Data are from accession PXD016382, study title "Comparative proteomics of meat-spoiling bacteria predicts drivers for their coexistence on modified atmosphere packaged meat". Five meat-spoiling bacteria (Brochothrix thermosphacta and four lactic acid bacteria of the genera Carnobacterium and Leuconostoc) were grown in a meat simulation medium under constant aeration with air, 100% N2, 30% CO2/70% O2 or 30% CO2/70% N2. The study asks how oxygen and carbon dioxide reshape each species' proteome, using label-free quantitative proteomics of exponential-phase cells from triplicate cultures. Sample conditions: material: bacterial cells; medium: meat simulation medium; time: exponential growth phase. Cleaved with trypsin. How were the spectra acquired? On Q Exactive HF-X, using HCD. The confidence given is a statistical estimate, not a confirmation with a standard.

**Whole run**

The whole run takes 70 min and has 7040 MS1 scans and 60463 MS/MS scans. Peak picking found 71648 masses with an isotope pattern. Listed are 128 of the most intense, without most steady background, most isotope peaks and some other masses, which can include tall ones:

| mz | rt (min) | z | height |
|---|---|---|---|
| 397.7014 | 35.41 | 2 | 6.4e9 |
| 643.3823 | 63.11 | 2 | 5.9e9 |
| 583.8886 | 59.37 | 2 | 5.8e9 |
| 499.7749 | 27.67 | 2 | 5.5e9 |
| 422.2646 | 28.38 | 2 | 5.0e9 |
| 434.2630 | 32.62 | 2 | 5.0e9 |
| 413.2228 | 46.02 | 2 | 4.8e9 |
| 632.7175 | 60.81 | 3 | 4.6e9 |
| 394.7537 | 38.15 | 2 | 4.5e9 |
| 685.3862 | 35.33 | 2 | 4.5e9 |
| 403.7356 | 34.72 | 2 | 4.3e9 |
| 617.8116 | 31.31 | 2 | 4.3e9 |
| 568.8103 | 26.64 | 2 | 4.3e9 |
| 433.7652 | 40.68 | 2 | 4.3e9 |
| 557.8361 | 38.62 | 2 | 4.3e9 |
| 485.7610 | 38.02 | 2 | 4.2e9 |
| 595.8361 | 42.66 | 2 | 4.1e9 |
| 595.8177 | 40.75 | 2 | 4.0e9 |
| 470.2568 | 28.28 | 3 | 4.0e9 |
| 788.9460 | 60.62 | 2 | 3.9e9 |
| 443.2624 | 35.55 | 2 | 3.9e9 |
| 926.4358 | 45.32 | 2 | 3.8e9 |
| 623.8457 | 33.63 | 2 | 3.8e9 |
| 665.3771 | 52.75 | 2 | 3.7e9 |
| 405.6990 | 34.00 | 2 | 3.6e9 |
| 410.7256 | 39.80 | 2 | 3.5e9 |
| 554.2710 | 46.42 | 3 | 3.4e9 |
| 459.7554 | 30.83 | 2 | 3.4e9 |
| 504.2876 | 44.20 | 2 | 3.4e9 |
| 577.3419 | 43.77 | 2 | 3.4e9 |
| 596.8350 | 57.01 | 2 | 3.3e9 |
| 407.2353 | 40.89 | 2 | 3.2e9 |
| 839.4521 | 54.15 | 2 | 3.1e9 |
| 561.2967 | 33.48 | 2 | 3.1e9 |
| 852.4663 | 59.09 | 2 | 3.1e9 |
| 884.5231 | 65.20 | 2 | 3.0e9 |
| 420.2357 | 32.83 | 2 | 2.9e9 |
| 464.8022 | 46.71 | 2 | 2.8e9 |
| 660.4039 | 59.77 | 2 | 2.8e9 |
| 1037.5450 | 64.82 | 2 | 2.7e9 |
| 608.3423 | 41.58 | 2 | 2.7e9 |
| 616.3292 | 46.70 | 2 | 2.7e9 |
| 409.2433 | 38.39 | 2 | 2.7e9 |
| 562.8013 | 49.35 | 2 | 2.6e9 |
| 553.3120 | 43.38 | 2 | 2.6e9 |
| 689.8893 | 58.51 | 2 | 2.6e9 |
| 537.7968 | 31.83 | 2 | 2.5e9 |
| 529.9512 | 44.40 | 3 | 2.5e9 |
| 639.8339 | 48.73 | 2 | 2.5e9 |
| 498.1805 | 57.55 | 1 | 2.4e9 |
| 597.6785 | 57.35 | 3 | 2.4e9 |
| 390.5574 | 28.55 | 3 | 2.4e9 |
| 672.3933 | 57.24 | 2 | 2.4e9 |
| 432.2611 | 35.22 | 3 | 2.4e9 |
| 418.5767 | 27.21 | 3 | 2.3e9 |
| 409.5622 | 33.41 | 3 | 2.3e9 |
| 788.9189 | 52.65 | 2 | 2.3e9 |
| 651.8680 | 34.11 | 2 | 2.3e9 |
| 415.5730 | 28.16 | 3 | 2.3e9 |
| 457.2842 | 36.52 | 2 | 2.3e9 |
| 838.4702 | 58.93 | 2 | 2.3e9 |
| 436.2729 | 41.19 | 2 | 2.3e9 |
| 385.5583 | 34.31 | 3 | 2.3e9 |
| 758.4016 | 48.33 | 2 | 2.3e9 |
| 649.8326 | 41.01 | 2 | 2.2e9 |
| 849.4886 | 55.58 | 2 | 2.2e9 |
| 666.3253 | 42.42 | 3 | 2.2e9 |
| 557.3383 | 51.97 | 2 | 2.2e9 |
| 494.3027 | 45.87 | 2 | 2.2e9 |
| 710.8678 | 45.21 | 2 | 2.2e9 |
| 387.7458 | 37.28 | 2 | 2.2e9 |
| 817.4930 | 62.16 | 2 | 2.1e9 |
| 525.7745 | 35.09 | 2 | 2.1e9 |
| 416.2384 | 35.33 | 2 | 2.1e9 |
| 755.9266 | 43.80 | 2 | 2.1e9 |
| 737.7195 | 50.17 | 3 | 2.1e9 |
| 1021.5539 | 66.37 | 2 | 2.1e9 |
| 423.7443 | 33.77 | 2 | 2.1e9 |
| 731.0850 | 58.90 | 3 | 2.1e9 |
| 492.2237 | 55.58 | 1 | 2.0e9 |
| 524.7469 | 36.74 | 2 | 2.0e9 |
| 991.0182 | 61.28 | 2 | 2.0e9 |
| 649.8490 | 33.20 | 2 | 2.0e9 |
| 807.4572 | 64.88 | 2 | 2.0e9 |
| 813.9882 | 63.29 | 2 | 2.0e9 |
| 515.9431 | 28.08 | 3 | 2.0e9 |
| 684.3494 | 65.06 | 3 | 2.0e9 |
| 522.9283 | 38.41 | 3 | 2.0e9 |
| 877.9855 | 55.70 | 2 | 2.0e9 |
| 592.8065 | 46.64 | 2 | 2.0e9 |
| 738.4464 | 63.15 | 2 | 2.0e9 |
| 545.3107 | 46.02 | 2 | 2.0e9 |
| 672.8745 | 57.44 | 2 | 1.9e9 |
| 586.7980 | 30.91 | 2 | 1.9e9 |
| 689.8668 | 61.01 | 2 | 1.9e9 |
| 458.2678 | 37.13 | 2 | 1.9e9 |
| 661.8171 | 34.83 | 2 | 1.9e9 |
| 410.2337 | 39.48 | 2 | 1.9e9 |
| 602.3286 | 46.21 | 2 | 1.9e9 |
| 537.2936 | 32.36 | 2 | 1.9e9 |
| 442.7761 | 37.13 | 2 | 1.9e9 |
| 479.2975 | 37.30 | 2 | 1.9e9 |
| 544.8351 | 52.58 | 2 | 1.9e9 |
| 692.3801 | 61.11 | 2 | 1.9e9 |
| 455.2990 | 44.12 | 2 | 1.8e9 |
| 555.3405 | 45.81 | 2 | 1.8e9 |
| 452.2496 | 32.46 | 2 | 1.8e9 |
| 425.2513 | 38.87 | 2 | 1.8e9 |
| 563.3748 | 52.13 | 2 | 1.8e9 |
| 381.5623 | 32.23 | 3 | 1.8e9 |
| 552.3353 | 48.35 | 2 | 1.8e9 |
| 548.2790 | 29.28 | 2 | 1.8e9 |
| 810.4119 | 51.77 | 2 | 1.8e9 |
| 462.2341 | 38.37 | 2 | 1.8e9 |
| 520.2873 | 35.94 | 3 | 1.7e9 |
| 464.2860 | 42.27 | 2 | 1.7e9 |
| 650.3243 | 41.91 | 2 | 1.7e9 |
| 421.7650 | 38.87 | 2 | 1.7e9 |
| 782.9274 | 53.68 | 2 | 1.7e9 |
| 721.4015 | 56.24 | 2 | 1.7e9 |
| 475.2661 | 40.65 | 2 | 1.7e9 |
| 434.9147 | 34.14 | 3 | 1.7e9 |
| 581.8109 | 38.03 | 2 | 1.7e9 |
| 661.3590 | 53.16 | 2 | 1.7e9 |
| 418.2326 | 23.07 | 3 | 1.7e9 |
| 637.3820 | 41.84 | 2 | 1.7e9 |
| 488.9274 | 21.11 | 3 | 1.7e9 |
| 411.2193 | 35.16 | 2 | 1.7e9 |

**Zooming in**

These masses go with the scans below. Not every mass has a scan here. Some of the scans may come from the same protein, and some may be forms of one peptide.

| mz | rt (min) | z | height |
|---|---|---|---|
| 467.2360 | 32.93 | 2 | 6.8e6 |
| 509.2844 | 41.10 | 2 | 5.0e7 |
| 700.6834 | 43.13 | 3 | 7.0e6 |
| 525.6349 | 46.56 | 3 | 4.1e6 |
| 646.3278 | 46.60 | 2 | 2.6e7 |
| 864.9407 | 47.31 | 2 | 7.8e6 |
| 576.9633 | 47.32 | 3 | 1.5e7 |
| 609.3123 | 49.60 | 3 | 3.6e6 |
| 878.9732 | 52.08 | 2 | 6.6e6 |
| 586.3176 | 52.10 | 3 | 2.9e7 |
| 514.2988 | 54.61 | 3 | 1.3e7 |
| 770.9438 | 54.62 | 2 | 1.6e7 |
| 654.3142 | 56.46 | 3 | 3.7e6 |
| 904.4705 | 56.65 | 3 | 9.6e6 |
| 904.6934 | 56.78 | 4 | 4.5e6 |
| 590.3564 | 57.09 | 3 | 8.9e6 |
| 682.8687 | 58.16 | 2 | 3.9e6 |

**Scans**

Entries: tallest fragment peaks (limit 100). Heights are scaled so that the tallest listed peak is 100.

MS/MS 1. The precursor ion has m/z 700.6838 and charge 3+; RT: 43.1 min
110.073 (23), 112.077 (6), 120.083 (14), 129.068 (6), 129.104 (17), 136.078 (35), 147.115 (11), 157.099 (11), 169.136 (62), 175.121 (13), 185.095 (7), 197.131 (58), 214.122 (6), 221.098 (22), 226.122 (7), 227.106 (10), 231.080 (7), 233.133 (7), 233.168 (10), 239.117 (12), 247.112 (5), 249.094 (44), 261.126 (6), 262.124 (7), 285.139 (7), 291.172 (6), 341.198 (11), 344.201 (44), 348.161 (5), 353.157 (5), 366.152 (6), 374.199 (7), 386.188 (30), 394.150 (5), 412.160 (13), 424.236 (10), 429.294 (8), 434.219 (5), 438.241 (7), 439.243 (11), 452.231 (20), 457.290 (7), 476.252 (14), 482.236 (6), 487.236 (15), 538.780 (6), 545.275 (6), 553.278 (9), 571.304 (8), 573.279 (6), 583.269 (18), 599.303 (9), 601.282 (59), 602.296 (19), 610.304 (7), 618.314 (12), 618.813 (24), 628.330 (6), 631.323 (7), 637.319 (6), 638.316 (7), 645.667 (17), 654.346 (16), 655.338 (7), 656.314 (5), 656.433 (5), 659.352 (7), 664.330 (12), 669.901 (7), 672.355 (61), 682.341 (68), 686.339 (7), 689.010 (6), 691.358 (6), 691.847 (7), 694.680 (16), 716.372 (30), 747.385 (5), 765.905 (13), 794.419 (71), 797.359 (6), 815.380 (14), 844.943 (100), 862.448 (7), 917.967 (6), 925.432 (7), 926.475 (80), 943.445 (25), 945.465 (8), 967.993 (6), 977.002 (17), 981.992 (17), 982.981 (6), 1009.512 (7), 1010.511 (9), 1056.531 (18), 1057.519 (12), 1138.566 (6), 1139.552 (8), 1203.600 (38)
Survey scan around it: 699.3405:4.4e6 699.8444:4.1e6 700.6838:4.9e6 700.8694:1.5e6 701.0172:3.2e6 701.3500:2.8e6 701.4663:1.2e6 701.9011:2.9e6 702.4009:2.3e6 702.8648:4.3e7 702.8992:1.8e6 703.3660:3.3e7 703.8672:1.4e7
Top hit: M[Oxidation]TYTGVNQILTDRDEATR
Confidence in the match: secure
Fragment ions: 844.943 is y15^2 | 926.475 is y16^2 | 794.419 is y14^2 | 249.094 is b2 | 136.078 is imm(Y) | 716.372 is y12^2 | 221.098 is a2 | 977.002 is y17^2 | 694.680 is precursor-H2O^3 | 476.252 is y4 | 765.905 is y13^2 | 412.160 is b3 | 175.121 is y1 | 374.199 is y6^2 | 231.080 is b2-H2O | 185.095 is b2-CH4SO | 659.352 is y11^2 | 538.780 is y9^2 | 482.236 is y8^2 | 917.967 is y16-NH3^2 | 967.993 is y17-H2O^2 | 394.150 is b3-H2O | 348.161 is b3-CH4SO | 747.385 is y6

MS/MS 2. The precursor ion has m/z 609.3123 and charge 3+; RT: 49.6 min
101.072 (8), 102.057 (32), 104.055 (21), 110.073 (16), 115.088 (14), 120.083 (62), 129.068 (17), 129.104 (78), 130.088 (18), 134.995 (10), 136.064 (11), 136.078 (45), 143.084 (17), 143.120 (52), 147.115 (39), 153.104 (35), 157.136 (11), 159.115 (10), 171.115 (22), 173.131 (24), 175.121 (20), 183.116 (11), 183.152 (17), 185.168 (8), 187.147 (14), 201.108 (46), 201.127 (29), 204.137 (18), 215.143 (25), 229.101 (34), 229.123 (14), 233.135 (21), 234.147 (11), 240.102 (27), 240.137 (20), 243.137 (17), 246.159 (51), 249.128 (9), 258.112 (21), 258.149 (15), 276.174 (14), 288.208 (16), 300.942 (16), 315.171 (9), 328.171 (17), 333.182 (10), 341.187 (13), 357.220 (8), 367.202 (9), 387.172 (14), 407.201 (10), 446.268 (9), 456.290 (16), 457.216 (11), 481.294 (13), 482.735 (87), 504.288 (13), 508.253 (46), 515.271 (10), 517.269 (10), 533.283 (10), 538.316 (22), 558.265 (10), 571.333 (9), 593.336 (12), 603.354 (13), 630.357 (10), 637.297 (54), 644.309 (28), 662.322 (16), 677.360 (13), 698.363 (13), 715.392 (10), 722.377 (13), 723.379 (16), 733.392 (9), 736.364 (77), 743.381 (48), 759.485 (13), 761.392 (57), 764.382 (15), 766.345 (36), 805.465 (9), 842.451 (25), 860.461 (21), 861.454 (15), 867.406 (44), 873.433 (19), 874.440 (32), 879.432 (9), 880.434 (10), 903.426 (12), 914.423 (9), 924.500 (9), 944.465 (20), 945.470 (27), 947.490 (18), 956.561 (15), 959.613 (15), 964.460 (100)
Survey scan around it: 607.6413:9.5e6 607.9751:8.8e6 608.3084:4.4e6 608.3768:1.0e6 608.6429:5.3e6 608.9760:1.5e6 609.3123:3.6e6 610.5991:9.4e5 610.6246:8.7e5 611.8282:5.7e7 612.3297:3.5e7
Top hit: EQFKEVVPMVETMEK selected as M+2
Confidence in the match: secure
Fragment ions: 964.460 is y8 | 482.735 is y8^2 | 129.104 is y1-H2O | 736.364 is y6 | 120.083 is imm(F) | 761.392 is b6 | 637.297 is y5 | 743.381 is b6-H2O | 508.253 is y4 | 867.406 is y7 | 147.115 is y1 | 102.057 is a1 | 644.309 is b5-H2O | 240.102 is b2-H2O | 842.451 is b7-H2O | 860.461 is b7 | 258.112 is b2 | 104.055 is imm(M) | 130.088 is y1-NH3 | 328.171 is int VPM | 456.290 is int KEVV | 662.322 is b5 | 258.149 is y2-H2O | 387.172 is b3-H2O | 504.288 is int FKEV | 457.216 is int PMVE | 558.265 is int PMVET | 533.283 is b4 | 407.201 is y3 | 515.271 is b4-H2O | 357.220 is int KEV | 101.072 is imm(Q)

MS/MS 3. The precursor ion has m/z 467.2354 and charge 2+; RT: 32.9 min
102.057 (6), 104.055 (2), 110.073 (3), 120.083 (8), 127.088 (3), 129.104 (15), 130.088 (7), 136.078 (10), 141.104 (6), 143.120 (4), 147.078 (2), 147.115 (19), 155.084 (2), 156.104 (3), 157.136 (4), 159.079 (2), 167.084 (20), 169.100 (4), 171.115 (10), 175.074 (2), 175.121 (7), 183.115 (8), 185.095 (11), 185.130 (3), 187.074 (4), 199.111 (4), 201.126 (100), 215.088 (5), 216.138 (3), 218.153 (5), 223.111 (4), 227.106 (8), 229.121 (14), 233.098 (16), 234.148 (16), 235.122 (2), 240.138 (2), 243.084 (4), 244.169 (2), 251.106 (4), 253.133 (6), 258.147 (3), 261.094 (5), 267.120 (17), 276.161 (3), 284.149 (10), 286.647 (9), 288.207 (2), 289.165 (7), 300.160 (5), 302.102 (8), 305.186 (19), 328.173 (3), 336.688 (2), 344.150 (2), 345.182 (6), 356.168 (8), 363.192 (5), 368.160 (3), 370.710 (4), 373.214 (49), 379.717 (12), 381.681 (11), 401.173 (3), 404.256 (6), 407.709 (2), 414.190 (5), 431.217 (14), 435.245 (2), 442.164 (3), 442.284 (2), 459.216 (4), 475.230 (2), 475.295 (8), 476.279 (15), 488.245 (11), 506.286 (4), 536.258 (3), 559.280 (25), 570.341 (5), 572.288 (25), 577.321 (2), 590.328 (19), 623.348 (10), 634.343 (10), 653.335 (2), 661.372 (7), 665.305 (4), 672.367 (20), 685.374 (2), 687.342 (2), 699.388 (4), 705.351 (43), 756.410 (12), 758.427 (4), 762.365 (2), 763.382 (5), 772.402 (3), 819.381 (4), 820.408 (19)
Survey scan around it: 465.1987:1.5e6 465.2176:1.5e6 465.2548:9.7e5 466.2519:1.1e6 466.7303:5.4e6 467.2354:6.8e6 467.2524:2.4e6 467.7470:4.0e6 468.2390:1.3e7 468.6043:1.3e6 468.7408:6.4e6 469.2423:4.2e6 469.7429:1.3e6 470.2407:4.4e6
Top hit: DLDDAVSAK
Confidence in the match: secure
Fragment ions: 201.126 is a2 | 705.351 is y7 | 590.328 is y6 | 147.115 is y1 | 305.186 is y3 | 129.104 is y1-H2O | 229.121 is b2 | 475.295 is y5 | 302.102 is int DDA | 130.088 is y1-NH3 | 404.256 is y4 | 218.153 is y2 | 258.147 is int AVS | 401.173 is int DDAV | 687.342 is y7-H2O | 344.150 is b3 | 240.138 is int AVS-H2O

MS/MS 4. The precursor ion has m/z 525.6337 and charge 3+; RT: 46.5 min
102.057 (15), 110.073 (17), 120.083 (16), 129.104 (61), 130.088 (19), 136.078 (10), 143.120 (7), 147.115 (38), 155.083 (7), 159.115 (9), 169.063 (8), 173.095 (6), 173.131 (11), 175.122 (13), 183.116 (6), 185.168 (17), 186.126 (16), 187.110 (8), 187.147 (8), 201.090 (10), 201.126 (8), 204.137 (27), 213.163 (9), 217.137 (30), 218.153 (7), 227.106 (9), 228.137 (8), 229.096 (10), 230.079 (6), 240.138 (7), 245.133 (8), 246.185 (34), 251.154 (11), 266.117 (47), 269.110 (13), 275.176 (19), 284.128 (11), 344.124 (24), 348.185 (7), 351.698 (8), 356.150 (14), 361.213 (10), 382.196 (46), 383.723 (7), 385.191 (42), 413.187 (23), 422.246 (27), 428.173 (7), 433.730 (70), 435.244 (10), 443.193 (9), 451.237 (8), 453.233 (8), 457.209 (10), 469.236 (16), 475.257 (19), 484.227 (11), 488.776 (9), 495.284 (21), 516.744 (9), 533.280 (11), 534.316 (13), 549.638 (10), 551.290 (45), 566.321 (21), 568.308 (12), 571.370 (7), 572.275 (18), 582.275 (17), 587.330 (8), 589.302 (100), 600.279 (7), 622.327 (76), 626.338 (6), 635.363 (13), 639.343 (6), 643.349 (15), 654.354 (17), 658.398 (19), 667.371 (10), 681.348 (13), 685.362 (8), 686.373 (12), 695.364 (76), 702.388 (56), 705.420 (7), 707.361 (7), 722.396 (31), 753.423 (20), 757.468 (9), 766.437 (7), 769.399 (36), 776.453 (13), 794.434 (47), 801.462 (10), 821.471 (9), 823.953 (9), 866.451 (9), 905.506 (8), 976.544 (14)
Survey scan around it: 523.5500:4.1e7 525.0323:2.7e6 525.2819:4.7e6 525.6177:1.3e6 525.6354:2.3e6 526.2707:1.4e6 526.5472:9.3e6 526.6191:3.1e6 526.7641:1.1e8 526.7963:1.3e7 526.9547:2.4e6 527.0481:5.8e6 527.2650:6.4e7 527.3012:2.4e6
Top hit: GKPEELVVSTVM[Oxidation]LR selected as M+1
Confidence in the match: probable
Fragment ions: 722.396 is y6 | 753.423 is b7 | 658.398 is y6-CH4SO | 654.354 is b6 | 186.126 is b2 | 102.057 is imm(E) | 534.316 is y4 | 635.363 is y5 | 175.122 is y1 | 686.373 is y12-NH3^2 | 435.244 is y3 | 821.471 is y7 | 757.468 is y7-CH4SO

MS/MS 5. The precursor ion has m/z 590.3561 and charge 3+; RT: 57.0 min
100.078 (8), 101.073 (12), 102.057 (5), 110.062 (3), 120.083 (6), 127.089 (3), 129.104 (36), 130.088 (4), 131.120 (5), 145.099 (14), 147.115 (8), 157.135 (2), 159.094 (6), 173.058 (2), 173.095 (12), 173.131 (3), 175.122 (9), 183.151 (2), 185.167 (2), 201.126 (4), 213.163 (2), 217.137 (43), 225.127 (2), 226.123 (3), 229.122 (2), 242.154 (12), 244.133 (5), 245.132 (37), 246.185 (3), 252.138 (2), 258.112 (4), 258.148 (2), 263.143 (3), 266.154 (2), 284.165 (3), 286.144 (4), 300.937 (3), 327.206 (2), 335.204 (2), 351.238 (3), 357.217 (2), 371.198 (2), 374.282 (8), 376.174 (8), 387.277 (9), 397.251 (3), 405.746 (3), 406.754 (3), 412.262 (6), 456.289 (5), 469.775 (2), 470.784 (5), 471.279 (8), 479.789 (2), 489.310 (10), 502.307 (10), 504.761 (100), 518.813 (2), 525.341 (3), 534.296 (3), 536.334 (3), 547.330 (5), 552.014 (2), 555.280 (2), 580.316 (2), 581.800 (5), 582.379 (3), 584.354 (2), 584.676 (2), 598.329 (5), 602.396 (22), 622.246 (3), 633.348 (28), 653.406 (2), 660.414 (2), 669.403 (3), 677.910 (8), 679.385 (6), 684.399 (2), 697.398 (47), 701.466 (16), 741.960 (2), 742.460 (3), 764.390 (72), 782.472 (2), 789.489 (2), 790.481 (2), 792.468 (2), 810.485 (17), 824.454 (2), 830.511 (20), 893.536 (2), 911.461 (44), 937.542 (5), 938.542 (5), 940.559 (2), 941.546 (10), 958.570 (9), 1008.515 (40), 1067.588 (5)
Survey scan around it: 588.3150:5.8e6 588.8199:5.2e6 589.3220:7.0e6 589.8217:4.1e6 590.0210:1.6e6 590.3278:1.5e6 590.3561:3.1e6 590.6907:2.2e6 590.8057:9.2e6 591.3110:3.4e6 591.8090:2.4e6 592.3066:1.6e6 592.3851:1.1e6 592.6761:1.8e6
Top hit: DGLKPSVLQEVLDKVK selected as M+1
Confidence in the match: secure
Fragment ions: 697.398 is b7 | 129.104 is y1-H2O | 602.396 is y5 | 830.511 is y7 | 810.485 is b8 | 701.466 is y6 | 101.073 is imm(Q) | 489.310 is y4 | 941.546 is y8-NH3 | 958.570 is y8 | 471.279 is y8-NH3^2 | 677.910 is y12^2 | 374.282 is y3 | 147.115 is y1 | 412.262 is int KPSV | 679.385 is b7-H2O | 470.784 is y8-H2O^2 | 938.542 is b9 | 598.329 is b6 | 102.057 is imm(E) | 456.289 is int VLDK | 1067.588 is b10 | 286.144 is b3 | 130.088 is y1-NH3 | 246.185 is y2 | 406.754 is y7-H2O^2 | 405.746 is b8^2 | 669.403 is y12-NH3^2 | 397.251 is int PSVL | 742.460 is y13^2 isotope | 284.165 is int PSV | 534.296 is b10^2 | 351.238 is y6^2 | 536.334 is y9^2 | 258.148 is a3 | 580.316 is b6-H2O | 789.489 is y14-H2O^2 | 741.960 is y13^2 | 792.468 is b8-H2O | 940.559 is y8-H2O | 371.198 is int LQE | 479.789 is y8^2 | 357.217 is int LDK | 173.058 is b2 | 266.154 is int PSV-H2O | 469.775 is b9^2

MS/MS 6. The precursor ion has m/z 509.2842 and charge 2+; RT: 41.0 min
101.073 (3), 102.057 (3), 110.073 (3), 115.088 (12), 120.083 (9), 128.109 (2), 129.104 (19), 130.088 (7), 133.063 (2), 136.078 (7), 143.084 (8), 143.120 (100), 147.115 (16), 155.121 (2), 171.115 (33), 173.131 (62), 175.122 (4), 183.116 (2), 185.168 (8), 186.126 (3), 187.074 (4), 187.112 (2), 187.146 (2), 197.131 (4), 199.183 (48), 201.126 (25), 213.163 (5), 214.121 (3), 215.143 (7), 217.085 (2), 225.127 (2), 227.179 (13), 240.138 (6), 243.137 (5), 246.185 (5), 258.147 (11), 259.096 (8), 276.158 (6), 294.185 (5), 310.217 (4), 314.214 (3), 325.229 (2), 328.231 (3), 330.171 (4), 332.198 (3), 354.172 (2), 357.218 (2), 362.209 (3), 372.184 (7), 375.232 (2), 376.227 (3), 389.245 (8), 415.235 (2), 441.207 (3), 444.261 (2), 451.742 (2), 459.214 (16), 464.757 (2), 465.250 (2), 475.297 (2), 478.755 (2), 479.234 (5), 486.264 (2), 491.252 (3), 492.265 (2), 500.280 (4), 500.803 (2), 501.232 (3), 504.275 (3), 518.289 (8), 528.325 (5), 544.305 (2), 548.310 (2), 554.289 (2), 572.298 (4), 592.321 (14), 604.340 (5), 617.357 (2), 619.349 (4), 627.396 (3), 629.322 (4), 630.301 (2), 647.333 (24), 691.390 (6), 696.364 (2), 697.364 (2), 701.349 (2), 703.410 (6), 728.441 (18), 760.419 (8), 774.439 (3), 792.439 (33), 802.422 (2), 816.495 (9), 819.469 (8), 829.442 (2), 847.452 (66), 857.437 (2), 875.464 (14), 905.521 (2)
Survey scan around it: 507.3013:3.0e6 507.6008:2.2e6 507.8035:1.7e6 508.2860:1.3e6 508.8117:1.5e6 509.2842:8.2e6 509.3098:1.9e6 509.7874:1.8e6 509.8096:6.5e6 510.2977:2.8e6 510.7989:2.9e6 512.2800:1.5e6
Top hit: AVSIEEIEK
Confidence in the match: secure
Fragment ions: 143.120 is a2 | 847.452 is y7 | 171.115 is b2 | 647.333 is y5 | 129.104 is y1-H2O | 147.115 is y1 | 459.214 is int SIEE | 258.147 is b3 | 760.419 is y6 | 389.245 is y3 | 518.289 is y4 | 130.088 is y1-NH3 | 372.184 is int IEE | 276.158 is y2 | 240.138 is b3-H2O | 629.322 is b6 | 330.171 is int SIE | 500.280 is b5 | 102.057 is imm(E) | 829.442 is y7-H2O | 354.172 is int IEE-H2O | 464.757 is y8-H2O^2 | 465.250 is y8-NH3^2 | 630.301 is y5-NH3

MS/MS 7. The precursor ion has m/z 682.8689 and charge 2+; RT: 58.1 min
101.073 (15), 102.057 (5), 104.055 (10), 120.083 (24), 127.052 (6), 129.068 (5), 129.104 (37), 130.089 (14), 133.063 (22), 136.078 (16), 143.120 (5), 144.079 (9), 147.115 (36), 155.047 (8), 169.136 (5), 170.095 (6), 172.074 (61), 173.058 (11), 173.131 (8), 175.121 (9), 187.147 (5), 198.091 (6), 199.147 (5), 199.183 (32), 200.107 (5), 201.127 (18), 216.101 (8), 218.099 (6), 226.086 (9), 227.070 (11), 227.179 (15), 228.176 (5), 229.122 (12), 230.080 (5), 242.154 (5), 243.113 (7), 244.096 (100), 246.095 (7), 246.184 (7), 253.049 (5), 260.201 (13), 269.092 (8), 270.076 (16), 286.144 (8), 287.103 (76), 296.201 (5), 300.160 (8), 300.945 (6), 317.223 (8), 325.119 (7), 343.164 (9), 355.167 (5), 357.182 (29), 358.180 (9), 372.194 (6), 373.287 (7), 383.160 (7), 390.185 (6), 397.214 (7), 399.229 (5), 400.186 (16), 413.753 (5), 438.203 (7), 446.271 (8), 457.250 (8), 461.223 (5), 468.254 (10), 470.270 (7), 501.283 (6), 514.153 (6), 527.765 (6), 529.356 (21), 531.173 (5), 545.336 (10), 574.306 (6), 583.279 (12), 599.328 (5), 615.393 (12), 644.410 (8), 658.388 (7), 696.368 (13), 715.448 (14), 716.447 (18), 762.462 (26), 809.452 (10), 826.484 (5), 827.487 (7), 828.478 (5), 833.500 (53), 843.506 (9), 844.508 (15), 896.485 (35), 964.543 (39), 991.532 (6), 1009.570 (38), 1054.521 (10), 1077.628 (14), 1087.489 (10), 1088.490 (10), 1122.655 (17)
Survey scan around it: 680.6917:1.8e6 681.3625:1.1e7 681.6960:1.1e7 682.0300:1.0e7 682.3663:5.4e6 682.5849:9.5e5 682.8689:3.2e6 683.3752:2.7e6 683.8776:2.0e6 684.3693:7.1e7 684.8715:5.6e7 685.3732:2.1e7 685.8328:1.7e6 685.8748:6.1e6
Top hit: NGDLMAFNQLLK selected as M+1
Confidence in the match: secure
Fragment ions: 287.103 is b3 | 172.074 is b2 | 833.500 is y7 | 964.543 is y8 | 129.104 is y1-H2O | 147.115 is y1 | 762.462 is y6 | 120.083 is imm(F) | 270.076 is b3-NH3 | 400.186 is b4 | 101.073 is imm(Q) | 130.089 is y1-NH3 | 1077.628 is y9 | 260.201 is y2 | 615.393 is y5 | 104.055 is imm(M) | 144.079 is a2 | 155.047 is b2-NH3 | 286.144 is int GDL | 269.092 is b3-H2O | 373.287 is y3 | 383.160 is b4-NH3 | 390.185 is int FNQ | 372.194 is a4 | 461.223 is int AFNQ

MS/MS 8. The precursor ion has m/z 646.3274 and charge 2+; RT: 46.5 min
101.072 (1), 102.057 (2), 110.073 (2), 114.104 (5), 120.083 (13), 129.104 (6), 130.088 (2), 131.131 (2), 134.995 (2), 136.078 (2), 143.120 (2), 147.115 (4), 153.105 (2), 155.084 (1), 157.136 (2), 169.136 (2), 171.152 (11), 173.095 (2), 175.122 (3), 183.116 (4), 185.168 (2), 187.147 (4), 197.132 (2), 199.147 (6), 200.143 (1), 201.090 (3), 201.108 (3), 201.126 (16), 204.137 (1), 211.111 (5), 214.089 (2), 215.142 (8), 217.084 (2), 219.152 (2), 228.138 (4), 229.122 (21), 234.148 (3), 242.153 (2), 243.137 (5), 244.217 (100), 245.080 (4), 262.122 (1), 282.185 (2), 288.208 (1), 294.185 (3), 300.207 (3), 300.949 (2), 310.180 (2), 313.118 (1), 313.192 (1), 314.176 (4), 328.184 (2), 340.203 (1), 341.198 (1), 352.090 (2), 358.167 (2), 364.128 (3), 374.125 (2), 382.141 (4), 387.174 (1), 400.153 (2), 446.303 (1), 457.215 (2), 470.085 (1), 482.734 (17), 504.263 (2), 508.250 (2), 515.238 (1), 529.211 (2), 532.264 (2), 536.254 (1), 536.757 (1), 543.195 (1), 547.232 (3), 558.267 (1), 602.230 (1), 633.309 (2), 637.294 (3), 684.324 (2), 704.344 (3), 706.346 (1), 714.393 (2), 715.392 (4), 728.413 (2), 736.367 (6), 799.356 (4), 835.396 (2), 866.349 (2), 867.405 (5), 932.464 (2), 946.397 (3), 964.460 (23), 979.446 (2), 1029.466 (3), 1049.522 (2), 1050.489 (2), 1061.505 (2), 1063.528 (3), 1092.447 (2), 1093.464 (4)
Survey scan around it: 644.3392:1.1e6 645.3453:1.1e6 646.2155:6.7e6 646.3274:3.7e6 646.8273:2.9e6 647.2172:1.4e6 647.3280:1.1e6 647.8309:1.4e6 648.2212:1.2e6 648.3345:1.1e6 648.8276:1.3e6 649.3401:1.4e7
Top hit: EVVPMVETMEK
Confidence in the match: secure
Fragment ions: 964.460 is y8 | 229.122 is b2 | 482.734 is y8^2 | 201.126 is a2 | 736.367 is y6 | 129.104 is y1-H2O | 211.111 is b2-H2O | 867.405 is y7 | 147.115 is y1 | 637.294 is y5 | 1063.528 is y9 | 102.057 is a1 | 508.250 is y4 | 130.088 is y1-NH3 | 457.215 is int PMVE | 532.264 is y9^2 | 310.180 is b3-H2O | 558.267 is int PMVET

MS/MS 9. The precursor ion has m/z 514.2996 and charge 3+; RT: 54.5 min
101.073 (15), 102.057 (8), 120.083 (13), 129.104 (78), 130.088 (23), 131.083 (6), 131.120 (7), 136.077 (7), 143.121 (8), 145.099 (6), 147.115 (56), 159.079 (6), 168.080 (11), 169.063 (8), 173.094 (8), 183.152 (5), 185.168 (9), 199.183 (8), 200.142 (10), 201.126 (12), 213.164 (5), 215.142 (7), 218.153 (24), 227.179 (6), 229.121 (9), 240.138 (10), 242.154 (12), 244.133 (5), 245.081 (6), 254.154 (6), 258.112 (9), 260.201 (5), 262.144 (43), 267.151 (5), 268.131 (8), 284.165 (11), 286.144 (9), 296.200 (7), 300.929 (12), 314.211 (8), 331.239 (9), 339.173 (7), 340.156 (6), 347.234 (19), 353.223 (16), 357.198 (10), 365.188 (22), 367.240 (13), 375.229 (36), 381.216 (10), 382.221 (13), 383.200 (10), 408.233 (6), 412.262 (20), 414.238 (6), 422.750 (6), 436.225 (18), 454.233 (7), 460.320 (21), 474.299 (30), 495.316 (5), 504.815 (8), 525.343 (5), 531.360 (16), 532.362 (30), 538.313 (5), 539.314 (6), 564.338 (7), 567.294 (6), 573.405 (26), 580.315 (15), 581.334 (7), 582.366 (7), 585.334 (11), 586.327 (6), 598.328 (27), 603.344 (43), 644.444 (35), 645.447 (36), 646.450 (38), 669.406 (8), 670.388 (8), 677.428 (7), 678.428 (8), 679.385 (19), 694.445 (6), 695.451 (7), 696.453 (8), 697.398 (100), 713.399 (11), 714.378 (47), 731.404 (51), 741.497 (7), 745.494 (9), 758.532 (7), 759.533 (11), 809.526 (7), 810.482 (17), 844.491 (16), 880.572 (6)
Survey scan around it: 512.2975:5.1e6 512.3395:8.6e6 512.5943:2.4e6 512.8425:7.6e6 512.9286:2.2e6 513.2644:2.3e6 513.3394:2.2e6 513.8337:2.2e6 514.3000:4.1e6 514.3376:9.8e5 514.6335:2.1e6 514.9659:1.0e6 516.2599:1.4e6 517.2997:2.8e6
Top hit: DGLKPSVLQEVLDK
Confidence in the match: secure
Fragment ions: 697.398 is b7 | 129.104 is y1-H2O | 147.115 is y1 | 731.404 is y6 | 714.378 is y6-NH3 | 603.344 is y5 | 262.144 is y2 | 375.229 is y3 | 474.299 is y4 | 598.328 is b6 | 130.088 is y1-NH3 | 412.262 is int KPSV | 679.385 is b7-H2O | 810.482 is b8 | 844.491 is y7 | 580.315 is b6-H2O | 101.073 is imm(Q) | 284.165 is int PSV | 713.399 is y6-H2O | 585.334 is y5-H2O | 357.198 is y6-H2O^2 | 286.144 is b3 | 102.057 is imm(E) | 669.406 is a7 | 268.131 is b3-H2O | 414.238 is b4 | 422.750 is y7^2 | 244.133 is y2-H2O

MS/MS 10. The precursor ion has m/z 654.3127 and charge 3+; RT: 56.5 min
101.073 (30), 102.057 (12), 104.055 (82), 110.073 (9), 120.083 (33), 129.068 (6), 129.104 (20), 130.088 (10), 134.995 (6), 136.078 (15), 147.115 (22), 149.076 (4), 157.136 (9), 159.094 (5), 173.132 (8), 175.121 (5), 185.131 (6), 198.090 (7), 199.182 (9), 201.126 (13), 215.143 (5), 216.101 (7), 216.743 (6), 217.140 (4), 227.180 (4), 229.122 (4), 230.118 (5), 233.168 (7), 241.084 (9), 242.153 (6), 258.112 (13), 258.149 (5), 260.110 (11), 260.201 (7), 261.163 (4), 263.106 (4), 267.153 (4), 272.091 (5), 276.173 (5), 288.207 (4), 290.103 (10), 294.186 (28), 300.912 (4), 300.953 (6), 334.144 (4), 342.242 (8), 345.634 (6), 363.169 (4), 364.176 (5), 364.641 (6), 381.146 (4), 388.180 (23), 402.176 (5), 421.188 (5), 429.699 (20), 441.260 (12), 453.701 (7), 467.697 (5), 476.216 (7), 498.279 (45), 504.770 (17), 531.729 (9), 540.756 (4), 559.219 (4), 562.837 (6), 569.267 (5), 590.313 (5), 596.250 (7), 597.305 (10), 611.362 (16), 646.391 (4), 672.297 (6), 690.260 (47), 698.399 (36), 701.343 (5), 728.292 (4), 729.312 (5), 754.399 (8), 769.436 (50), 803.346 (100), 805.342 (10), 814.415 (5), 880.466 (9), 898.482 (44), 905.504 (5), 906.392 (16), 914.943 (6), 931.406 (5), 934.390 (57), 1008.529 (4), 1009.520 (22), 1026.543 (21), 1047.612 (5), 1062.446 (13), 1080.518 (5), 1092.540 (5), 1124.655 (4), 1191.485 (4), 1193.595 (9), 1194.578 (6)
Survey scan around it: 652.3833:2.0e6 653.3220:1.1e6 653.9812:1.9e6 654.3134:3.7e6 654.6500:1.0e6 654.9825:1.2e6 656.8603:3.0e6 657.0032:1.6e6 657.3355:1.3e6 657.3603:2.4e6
Top hit: MGDRDDLMQEASIGFFK selected as M+1
Confidence in the match: secure
Fragment ions: 803.346 is b7 | 104.055 is imm(M) | 934.390 is b8 | 769.436 is y7 | 690.260 is b6 | 498.279 is y4 | 898.482 is y8 | 698.399 is y6 | 120.083 is imm(F) | 101.073 is imm(Q) | 294.186 is y2 | 1009.520 is y9-NH3 | 147.115 is y1 | 1026.543 is y9 | 129.104 is y1-H2O | 504.770 is y9-H2O^2 | 611.362 is y5 | 906.392 is a8 | 1062.446 is b9 | 201.126 is int SI | 258.112 is int QE | 102.057 is imm(E) | 441.260 is y3 | 260.110 is int MQ | 130.088 is y1-NH3 | 531.729 is b9^2 | 880.466 is y8-H2O | 173.132 is int SI-CO | 596.250 is b10^2 | 345.634 is b6^2 | 914.943 is y16^2 | 402.176 is b7^2 | 276.173 is y2-H2O | 467.697 is b8^2 | 230.118 is int QE-CO | 258.149 is int SIG | 229.122 is int DL | 1191.485 is b10 | 1008.529 is y9-H2O

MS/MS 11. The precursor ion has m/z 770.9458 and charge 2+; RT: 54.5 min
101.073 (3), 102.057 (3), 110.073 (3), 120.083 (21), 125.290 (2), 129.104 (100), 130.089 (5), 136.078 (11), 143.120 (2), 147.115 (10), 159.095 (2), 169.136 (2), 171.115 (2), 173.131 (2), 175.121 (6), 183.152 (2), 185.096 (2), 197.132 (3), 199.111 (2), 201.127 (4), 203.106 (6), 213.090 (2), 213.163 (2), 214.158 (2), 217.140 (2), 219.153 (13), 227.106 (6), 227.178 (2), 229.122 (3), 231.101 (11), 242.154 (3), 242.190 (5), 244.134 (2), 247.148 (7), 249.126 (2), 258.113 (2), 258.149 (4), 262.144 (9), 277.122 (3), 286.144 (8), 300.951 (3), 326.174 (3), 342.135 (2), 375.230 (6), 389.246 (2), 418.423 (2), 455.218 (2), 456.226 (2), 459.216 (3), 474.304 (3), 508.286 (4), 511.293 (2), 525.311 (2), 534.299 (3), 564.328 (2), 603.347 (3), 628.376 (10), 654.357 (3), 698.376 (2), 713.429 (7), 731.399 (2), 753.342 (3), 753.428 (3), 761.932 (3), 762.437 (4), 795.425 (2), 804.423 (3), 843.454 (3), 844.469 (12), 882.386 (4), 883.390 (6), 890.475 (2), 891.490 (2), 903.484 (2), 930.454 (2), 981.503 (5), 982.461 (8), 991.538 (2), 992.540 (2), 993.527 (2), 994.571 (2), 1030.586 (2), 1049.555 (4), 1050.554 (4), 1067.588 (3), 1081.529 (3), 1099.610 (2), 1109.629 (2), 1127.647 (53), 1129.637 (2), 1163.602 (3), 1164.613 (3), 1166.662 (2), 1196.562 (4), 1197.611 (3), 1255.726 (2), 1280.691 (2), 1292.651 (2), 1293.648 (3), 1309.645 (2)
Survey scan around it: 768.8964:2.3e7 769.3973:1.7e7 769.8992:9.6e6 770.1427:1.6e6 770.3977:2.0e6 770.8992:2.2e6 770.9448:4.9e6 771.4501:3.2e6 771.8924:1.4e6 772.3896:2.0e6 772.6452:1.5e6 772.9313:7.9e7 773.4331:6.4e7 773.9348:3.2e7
The same neutral mass as scan 9, in a different charge state and at about the same time. Recurring here: scan 9's b3, y1, y2, y3, y4, y5 and y6.
Top hit: DGLKPSVLQEVLDK
Confidence in the match: secure
Fragment ions: 129.104 is y1-H2O | 1127.647 is y10 | 628.376 is y11^2 | 147.115 is y1 | 262.144 is y2 | 286.144 is b3 | 713.429 is y13^2 | 375.230 is y3 | 130.089 is y1-NH3 | 258.149 is a3 | 1050.554 is b10-NH3 | 762.437 is precursor-NH3^2 | 654.357 is int PSVLQE | 102.057 is imm(E) | 474.304 is y4 | 101.073 is imm(Q) | 603.347 is y5 | 761.932 is precursor-H2O^2 | 1067.588 is b10 | 534.299 is b10^2 | 1166.662 is b11 | 564.328 is y10^2 | 1030.586 is y9 | 244.134 is y2-H2O | 525.311 is int PSVLQ | 731.399 is y6 | 1109.629 is y10-H2O | 511.293 is b5

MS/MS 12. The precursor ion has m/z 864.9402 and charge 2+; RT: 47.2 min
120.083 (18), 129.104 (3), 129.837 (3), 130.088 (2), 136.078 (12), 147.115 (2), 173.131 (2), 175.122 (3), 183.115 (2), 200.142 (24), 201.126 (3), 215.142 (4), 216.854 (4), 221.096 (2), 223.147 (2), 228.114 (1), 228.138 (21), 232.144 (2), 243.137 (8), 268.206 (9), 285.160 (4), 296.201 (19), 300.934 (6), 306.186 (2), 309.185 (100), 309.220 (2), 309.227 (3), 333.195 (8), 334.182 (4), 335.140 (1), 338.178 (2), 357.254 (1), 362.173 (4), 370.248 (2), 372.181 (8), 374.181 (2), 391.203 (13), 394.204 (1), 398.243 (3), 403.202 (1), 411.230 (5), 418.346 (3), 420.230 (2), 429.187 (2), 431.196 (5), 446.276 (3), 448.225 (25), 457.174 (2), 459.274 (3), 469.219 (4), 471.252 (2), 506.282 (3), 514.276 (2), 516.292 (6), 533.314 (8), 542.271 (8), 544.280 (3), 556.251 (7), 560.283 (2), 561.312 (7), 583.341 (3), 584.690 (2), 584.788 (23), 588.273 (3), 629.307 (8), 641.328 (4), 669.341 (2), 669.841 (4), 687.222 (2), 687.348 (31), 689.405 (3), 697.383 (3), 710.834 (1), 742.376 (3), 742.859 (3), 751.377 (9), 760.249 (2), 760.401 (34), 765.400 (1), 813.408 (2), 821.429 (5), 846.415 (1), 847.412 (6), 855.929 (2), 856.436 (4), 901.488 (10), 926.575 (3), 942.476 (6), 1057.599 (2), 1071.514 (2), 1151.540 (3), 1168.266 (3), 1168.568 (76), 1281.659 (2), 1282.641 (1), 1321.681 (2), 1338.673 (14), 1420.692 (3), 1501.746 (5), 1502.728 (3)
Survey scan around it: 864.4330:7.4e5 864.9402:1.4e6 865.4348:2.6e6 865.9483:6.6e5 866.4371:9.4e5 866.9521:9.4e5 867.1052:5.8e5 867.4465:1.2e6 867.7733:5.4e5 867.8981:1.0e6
Top hit: NLYGLPENMNHITGR
Confidence in the match: secure
Fragment ions: 1168.568 is y10 | 448.225 is b4 | 200.142 is a2 | 584.788 is y10^2 | 228.138 is b2 | 1338.673 is y12 | 391.203 is b3 | 136.078 is imm(Y) | 751.377 is y13^2 | 533.314 is a5 | 333.195 is y3 | 561.312 is b5 | 942.476 is y8 | 1501.746 is y13 | 431.196 is b4-NH3 | 669.841 is y12^2 | 641.328 is y11^2 | 856.436 is precursor-NH3^2 | 334.182 is int LYG | 1151.540 is y10-NH3 | 446.276 is y4 | 544.280 is b5-NH3 | 697.383 is y6 | 175.122 is y1 | 742.859 is y13-NH3^2 | 742.376 is y13-H2O^2 | 583.341 is y5 | 855.929 is precursor-H2O^2 | 420.230 is a4 | 1281.659 is y11 | 232.144 is y2 | 374.181 is b3-NH3 | 1071.514 is y9

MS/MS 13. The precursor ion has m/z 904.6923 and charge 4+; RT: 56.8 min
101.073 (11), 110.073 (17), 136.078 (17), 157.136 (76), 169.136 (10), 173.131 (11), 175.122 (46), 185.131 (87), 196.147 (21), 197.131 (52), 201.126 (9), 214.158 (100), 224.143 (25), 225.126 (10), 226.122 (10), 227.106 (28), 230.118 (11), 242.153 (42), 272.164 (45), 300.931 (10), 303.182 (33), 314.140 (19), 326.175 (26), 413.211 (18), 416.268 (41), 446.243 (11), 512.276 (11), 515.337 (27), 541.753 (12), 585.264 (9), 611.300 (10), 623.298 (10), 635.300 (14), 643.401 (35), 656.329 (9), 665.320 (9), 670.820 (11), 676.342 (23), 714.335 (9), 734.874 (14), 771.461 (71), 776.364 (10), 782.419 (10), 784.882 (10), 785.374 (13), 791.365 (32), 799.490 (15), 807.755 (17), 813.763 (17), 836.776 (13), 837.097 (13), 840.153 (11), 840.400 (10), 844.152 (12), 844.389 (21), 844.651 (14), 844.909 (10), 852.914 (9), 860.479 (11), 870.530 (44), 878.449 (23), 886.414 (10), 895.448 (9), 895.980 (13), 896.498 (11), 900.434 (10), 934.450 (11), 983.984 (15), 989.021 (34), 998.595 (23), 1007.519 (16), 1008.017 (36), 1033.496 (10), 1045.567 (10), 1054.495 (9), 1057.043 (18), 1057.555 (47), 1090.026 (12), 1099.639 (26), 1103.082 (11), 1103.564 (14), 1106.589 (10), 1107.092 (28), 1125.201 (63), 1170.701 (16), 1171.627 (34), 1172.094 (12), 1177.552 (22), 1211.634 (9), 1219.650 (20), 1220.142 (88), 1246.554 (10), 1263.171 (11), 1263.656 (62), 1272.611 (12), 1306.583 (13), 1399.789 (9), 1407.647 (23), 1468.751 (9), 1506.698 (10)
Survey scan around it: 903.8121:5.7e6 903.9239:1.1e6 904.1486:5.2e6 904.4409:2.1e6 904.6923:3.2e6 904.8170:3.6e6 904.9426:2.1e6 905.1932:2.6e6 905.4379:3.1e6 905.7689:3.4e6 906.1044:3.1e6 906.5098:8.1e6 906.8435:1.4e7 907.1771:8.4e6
Top hit: QLPN[Deamidated]GNYELGVHIADVSHYVTEGSELDTEAAER selected as M+1
Confidence in the match: favoured
Competing matches: QLPNGN[Deamidated]YELGVHIADVSHYVTEGSELDTEAAER selected as M+1 (outside chance)
Fragment ions (first sequence): 214.158 is a2 | 1125.201 is y31^3 | 175.122 is y1 | 242.153 is b2 | 791.365 is y7 | 326.175 is int LPN[Deamidated] | 224.143 is b2-H2O | 676.342 is y6 | 1407.647 is y13 | 1177.552 is y11 | 136.078 is imm(Y) | 110.073 is imm(H) | 844.152 is y31^4 | 446.243 is y4 | 101.073 is a1 | 1033.496 is y9 | 225.126 is b2-NH3 | 1054.495 is y19^2

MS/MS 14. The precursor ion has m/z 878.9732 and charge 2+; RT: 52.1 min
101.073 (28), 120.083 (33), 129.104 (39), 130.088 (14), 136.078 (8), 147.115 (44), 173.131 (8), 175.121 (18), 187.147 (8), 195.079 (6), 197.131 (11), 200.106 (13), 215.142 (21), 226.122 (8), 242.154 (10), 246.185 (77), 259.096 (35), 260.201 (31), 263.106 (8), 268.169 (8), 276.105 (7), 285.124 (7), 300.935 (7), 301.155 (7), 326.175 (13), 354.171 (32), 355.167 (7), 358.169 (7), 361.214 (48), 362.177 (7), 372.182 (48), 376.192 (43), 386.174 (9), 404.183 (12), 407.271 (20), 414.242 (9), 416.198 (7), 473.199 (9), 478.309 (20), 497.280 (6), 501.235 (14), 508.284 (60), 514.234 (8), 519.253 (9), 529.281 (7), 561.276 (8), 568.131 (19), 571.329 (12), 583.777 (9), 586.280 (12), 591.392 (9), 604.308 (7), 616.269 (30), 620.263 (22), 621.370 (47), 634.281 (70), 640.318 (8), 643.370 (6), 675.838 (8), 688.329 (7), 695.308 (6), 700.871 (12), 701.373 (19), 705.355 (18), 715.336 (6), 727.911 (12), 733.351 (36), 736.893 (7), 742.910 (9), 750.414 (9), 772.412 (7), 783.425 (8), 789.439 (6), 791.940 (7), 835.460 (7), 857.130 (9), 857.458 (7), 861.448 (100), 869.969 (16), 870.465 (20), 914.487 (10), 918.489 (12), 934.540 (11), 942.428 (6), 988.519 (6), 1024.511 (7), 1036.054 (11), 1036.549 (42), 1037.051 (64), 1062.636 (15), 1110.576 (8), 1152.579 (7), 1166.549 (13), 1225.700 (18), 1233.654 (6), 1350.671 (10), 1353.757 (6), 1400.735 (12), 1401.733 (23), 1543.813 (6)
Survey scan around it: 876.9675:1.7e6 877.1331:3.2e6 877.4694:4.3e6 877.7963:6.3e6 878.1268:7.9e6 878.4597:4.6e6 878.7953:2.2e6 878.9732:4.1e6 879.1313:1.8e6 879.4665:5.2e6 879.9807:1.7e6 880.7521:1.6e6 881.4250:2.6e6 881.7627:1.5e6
Top hit: SSQTQYKDEVIAFLK
Confidence in the match: secure
Fragment ions: 147.115 is y1 | 129.104 is y1-H2O | 120.083 is imm(F) | 260.201 is y2 | 101.073 is imm(Q) | 407.271 is y3 | 478.309 is y4 | 870.465 is precursor-NH3^2 | 1225.700 is y10 | 869.969 is precursor-H2O^2 | 1062.636 is y9 | 130.088 is y1-NH3 | 1166.549 is b10 | 404.183 is b4 | 727.911 is y12^2 | 934.540 is y8 | 1350.671 is b12 | 583.777 is b10^2 | 386.174 is b4-H2O | 591.392 is y5 | 136.078 is imm(Y) | 783.425 is y13-NH3^2 | 675.838 is b12^2 | 640.318 is b11^2 | 514.234 is b5-H2O | 285.124 is b3-H2O | 835.460 is y14^2 | 791.940 is y13^2 | 1353.757 is y11 | 695.308 is b6
Likely also present: LTAQM[Oxidation]PFGNIAAPAGEKEFAPIADR (3+), giving 175.121 is y1 | 215.142 is b2 | 414.242 is b4 | 561.276 is b5 | 571.329 is y5 | 789.439 is y7 | 1400.735 is y13

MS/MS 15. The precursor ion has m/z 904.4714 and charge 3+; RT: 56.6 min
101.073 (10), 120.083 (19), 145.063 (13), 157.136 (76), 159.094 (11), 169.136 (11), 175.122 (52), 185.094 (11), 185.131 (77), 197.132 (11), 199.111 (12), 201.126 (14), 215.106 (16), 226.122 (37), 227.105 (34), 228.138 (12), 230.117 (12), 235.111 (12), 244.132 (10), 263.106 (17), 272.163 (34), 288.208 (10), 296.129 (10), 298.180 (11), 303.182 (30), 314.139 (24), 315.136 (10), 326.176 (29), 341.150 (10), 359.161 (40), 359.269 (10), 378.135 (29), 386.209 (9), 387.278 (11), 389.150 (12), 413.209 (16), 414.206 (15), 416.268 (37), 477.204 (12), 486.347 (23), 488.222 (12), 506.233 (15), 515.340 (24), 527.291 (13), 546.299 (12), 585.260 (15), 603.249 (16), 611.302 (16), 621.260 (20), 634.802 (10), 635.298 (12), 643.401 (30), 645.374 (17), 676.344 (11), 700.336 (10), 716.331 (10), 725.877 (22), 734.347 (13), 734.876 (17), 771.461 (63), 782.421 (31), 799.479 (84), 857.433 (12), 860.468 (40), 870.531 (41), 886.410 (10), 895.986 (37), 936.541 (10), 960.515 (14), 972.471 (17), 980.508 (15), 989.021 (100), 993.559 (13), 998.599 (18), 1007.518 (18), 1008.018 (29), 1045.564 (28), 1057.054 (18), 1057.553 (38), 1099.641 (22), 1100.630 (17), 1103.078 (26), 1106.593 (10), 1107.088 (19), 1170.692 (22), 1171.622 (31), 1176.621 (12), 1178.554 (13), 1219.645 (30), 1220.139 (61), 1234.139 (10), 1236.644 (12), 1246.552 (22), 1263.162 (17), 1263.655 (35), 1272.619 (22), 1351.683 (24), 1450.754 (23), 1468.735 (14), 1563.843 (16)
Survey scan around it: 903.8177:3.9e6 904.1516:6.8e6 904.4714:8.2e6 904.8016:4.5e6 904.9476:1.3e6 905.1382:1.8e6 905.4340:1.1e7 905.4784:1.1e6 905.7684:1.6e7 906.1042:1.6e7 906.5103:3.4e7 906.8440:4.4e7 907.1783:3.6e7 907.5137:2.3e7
Top hit: GSVDFDIGEAGVIVDENGHPTDVVLR selected as M+1
Confidence in the match: probable
Fragment ions: 989.021 is y19^2 | 799.479 is y7 | 175.122 is y1 | 860.468 is y16^2 | 359.161 is b4 | 895.986 is y17^2 | 226.122 is b3-H2O | 782.421 is y14^2 | 378.135 is int DFD | 1045.564 is y20^2 | 1103.078 is y21^2 | 1351.683 is y12 | 314.139 is int PTD | 1450.754 is y13 | 486.347 is y4 | 725.877 is y13^2 | 621.260 is b6 | 120.083 is imm(F) | 1563.843 is y14 | 603.249 is b6-H2O | 413.209 is int PTDV | 980.508 is y19-NH3^2 | 506.233 is b5 | 960.515 is y18^2 | 734.347 is b7 | 145.063 is b2 | 993.559 is y9 | 228.138 is int AGV | 488.222 is b5-H2O | 477.204 is int VDFD | 1236.644 is y11 | 1176.621 is y22^2 | 387.278 is y3 | 676.344 is y12^2 | 296.129 is int PTD-H2O | 315.136 is int GEAG | 341.150 is b4-H2O | 288.208 is y2 | 244.132 is b3 | 716.331 is b7-H2O | 936.541 is y8

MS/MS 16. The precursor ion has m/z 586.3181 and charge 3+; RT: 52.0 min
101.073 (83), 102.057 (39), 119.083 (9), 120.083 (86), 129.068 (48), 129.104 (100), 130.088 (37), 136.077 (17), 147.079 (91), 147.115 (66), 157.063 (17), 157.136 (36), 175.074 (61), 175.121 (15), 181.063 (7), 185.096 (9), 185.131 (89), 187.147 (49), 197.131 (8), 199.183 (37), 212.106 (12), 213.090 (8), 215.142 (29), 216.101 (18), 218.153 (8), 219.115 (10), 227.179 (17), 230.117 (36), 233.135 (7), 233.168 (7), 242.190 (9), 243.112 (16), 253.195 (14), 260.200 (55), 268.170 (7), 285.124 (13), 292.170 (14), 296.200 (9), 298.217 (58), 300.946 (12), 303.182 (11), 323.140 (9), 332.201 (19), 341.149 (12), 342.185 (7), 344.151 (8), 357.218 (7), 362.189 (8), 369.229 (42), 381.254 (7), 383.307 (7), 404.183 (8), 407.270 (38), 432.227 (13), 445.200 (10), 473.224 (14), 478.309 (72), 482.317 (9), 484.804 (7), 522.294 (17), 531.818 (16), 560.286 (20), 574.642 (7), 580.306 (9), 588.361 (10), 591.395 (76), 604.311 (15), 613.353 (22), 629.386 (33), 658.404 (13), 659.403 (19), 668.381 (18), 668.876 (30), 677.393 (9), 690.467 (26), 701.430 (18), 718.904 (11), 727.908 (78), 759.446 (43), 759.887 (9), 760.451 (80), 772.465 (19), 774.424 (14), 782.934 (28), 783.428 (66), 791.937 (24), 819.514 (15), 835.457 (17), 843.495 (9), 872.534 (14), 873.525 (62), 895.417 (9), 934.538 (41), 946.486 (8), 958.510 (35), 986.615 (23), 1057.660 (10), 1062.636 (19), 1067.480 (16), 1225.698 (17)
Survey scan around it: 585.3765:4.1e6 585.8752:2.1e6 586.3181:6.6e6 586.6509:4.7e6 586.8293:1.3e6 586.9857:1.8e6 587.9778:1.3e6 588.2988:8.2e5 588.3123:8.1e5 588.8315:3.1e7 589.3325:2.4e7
Same neutral mass as scan 14, in a different charge state and at about the same time. The peaks in common include scan 14's y4, y5, y8, y9, y10, y12^2, y13^2 and y14^2.
Top hit: SSQTQYKDEVIAFLK
Confidence in the match: secure
Fragment ions: 129.104 is y1-H2O | 147.079 is a2 | 185.131 is int IA | 120.083 is imm(F) | 101.073 is imm(Q) | 727.908 is y12^2 | 591.395 is y5 | 478.309 is y4 | 147.115 is y1 | 783.428 is y13-NH3^2 | 175.074 is b2 | 260.200 is y2 | 934.538 is y8 | 102.057 is imm(E) | 407.270 is y3 | 130.088 is y1-NH3 | 157.136 is int IA-CO | 230.117 is int QT | 668.876 is y11-NH3^2 | 782.934 is y13-H2O^2 | 690.467 is y6 | 791.937 is y13^2 | 613.353 is y10^2 | 1062.636 is y9 | 332.201 is int IAF | 216.101 is int SQ | 668.381 is y11-H2O^2 | 157.063 is b2-H2O | 1225.698 is y10 | 136.077 is imm(Y) | 835.457 is y14^2 | 1067.480 is b9 | 531.818 is y9^2 | 819.514 is y7 | 292.170 is int YK | 285.124 is b3-H2O | 212.106 is int QT-H2O | 718.904 is y12-H2O^2 | 219.115 is int AF | 296.200 is y5^2 | 242.190 is y2-H2O | 344.151 is int DEV | 404.183 is b4
Likely also present: TLDDVFIPPR (2+), giving 175.121 is y1 | 215.142 is b2 | 369.229 is y3 | 445.200 is b4 | 482.317 is y4 | 629.386 is y5 | 958.510 is y8

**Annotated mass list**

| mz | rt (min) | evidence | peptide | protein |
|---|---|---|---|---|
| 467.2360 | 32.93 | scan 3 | DLDDAVSAK | rnr |
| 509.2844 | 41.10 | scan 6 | AVSIEEIEK | rnr |
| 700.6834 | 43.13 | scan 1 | M[Oxidation]TYTGVNQILTDRDEATR | rnr |
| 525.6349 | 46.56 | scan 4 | GKPEELVVSTVM[Oxidation]LR selected as M+1 | rnr |
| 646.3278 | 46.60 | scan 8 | EVVPMVETMEK | rnr |
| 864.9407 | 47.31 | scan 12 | NLYGLPENMNHITGR | rnr |
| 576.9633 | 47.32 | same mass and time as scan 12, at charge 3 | NLYGLPENMNHITGR | rnr |
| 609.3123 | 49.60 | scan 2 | EQFKEVVPMVETMEK selected as M+2 | rnr |
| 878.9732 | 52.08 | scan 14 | SSQTQYKDEVIAFLK | rnr |
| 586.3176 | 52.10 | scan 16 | SSQTQYKDEVIAFLK | rnr |
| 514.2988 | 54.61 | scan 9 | DGLKPSVLQEVLDK | rnr |
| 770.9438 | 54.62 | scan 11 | DGLKPSVLQEVLDK | rnr |
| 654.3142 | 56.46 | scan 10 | MGDRDDLMQEASIGFFK selected as M+1 | RNA polymerase sigma factor SigS (A0A291KGJ0) |
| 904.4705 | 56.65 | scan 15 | GSVDFDIGEAGVIVDENGHPTDVVLR selected as M+1 | rnr |
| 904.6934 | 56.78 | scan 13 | QLPN[Deamidated]GNYELGVHIADVSHYVTEGSELDTEAAER selected as M+1 (uncertain) | rnr |
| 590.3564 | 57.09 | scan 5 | DGLKPSVLQEVLDKVK selected as M+1 | rnr |
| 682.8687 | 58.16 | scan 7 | NGDLMAFNQLLK selected as M+1 | RNA polymerase sigma factor SigS (A0A291KGJ0) |

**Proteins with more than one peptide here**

- Scans 1, 2, 3, 4, 5, 6, 8, 9, 11, 12, 13, 14, 15 and 16: 12 peptides of Ribonuclease R (rnr, A0A1D2JW07). These scans cover residues 2-16, 22-30, 62-76, 269-310, 372-404, 417-442 and 505-534 of its 788 residues.
- Scans 7 and 10: 2 peptides of RNA polymerase sigma factor SigS (CNY62_06385, A0A291KGJ0). These scans cover residues 22-33 and 50-66 of its 205 residues.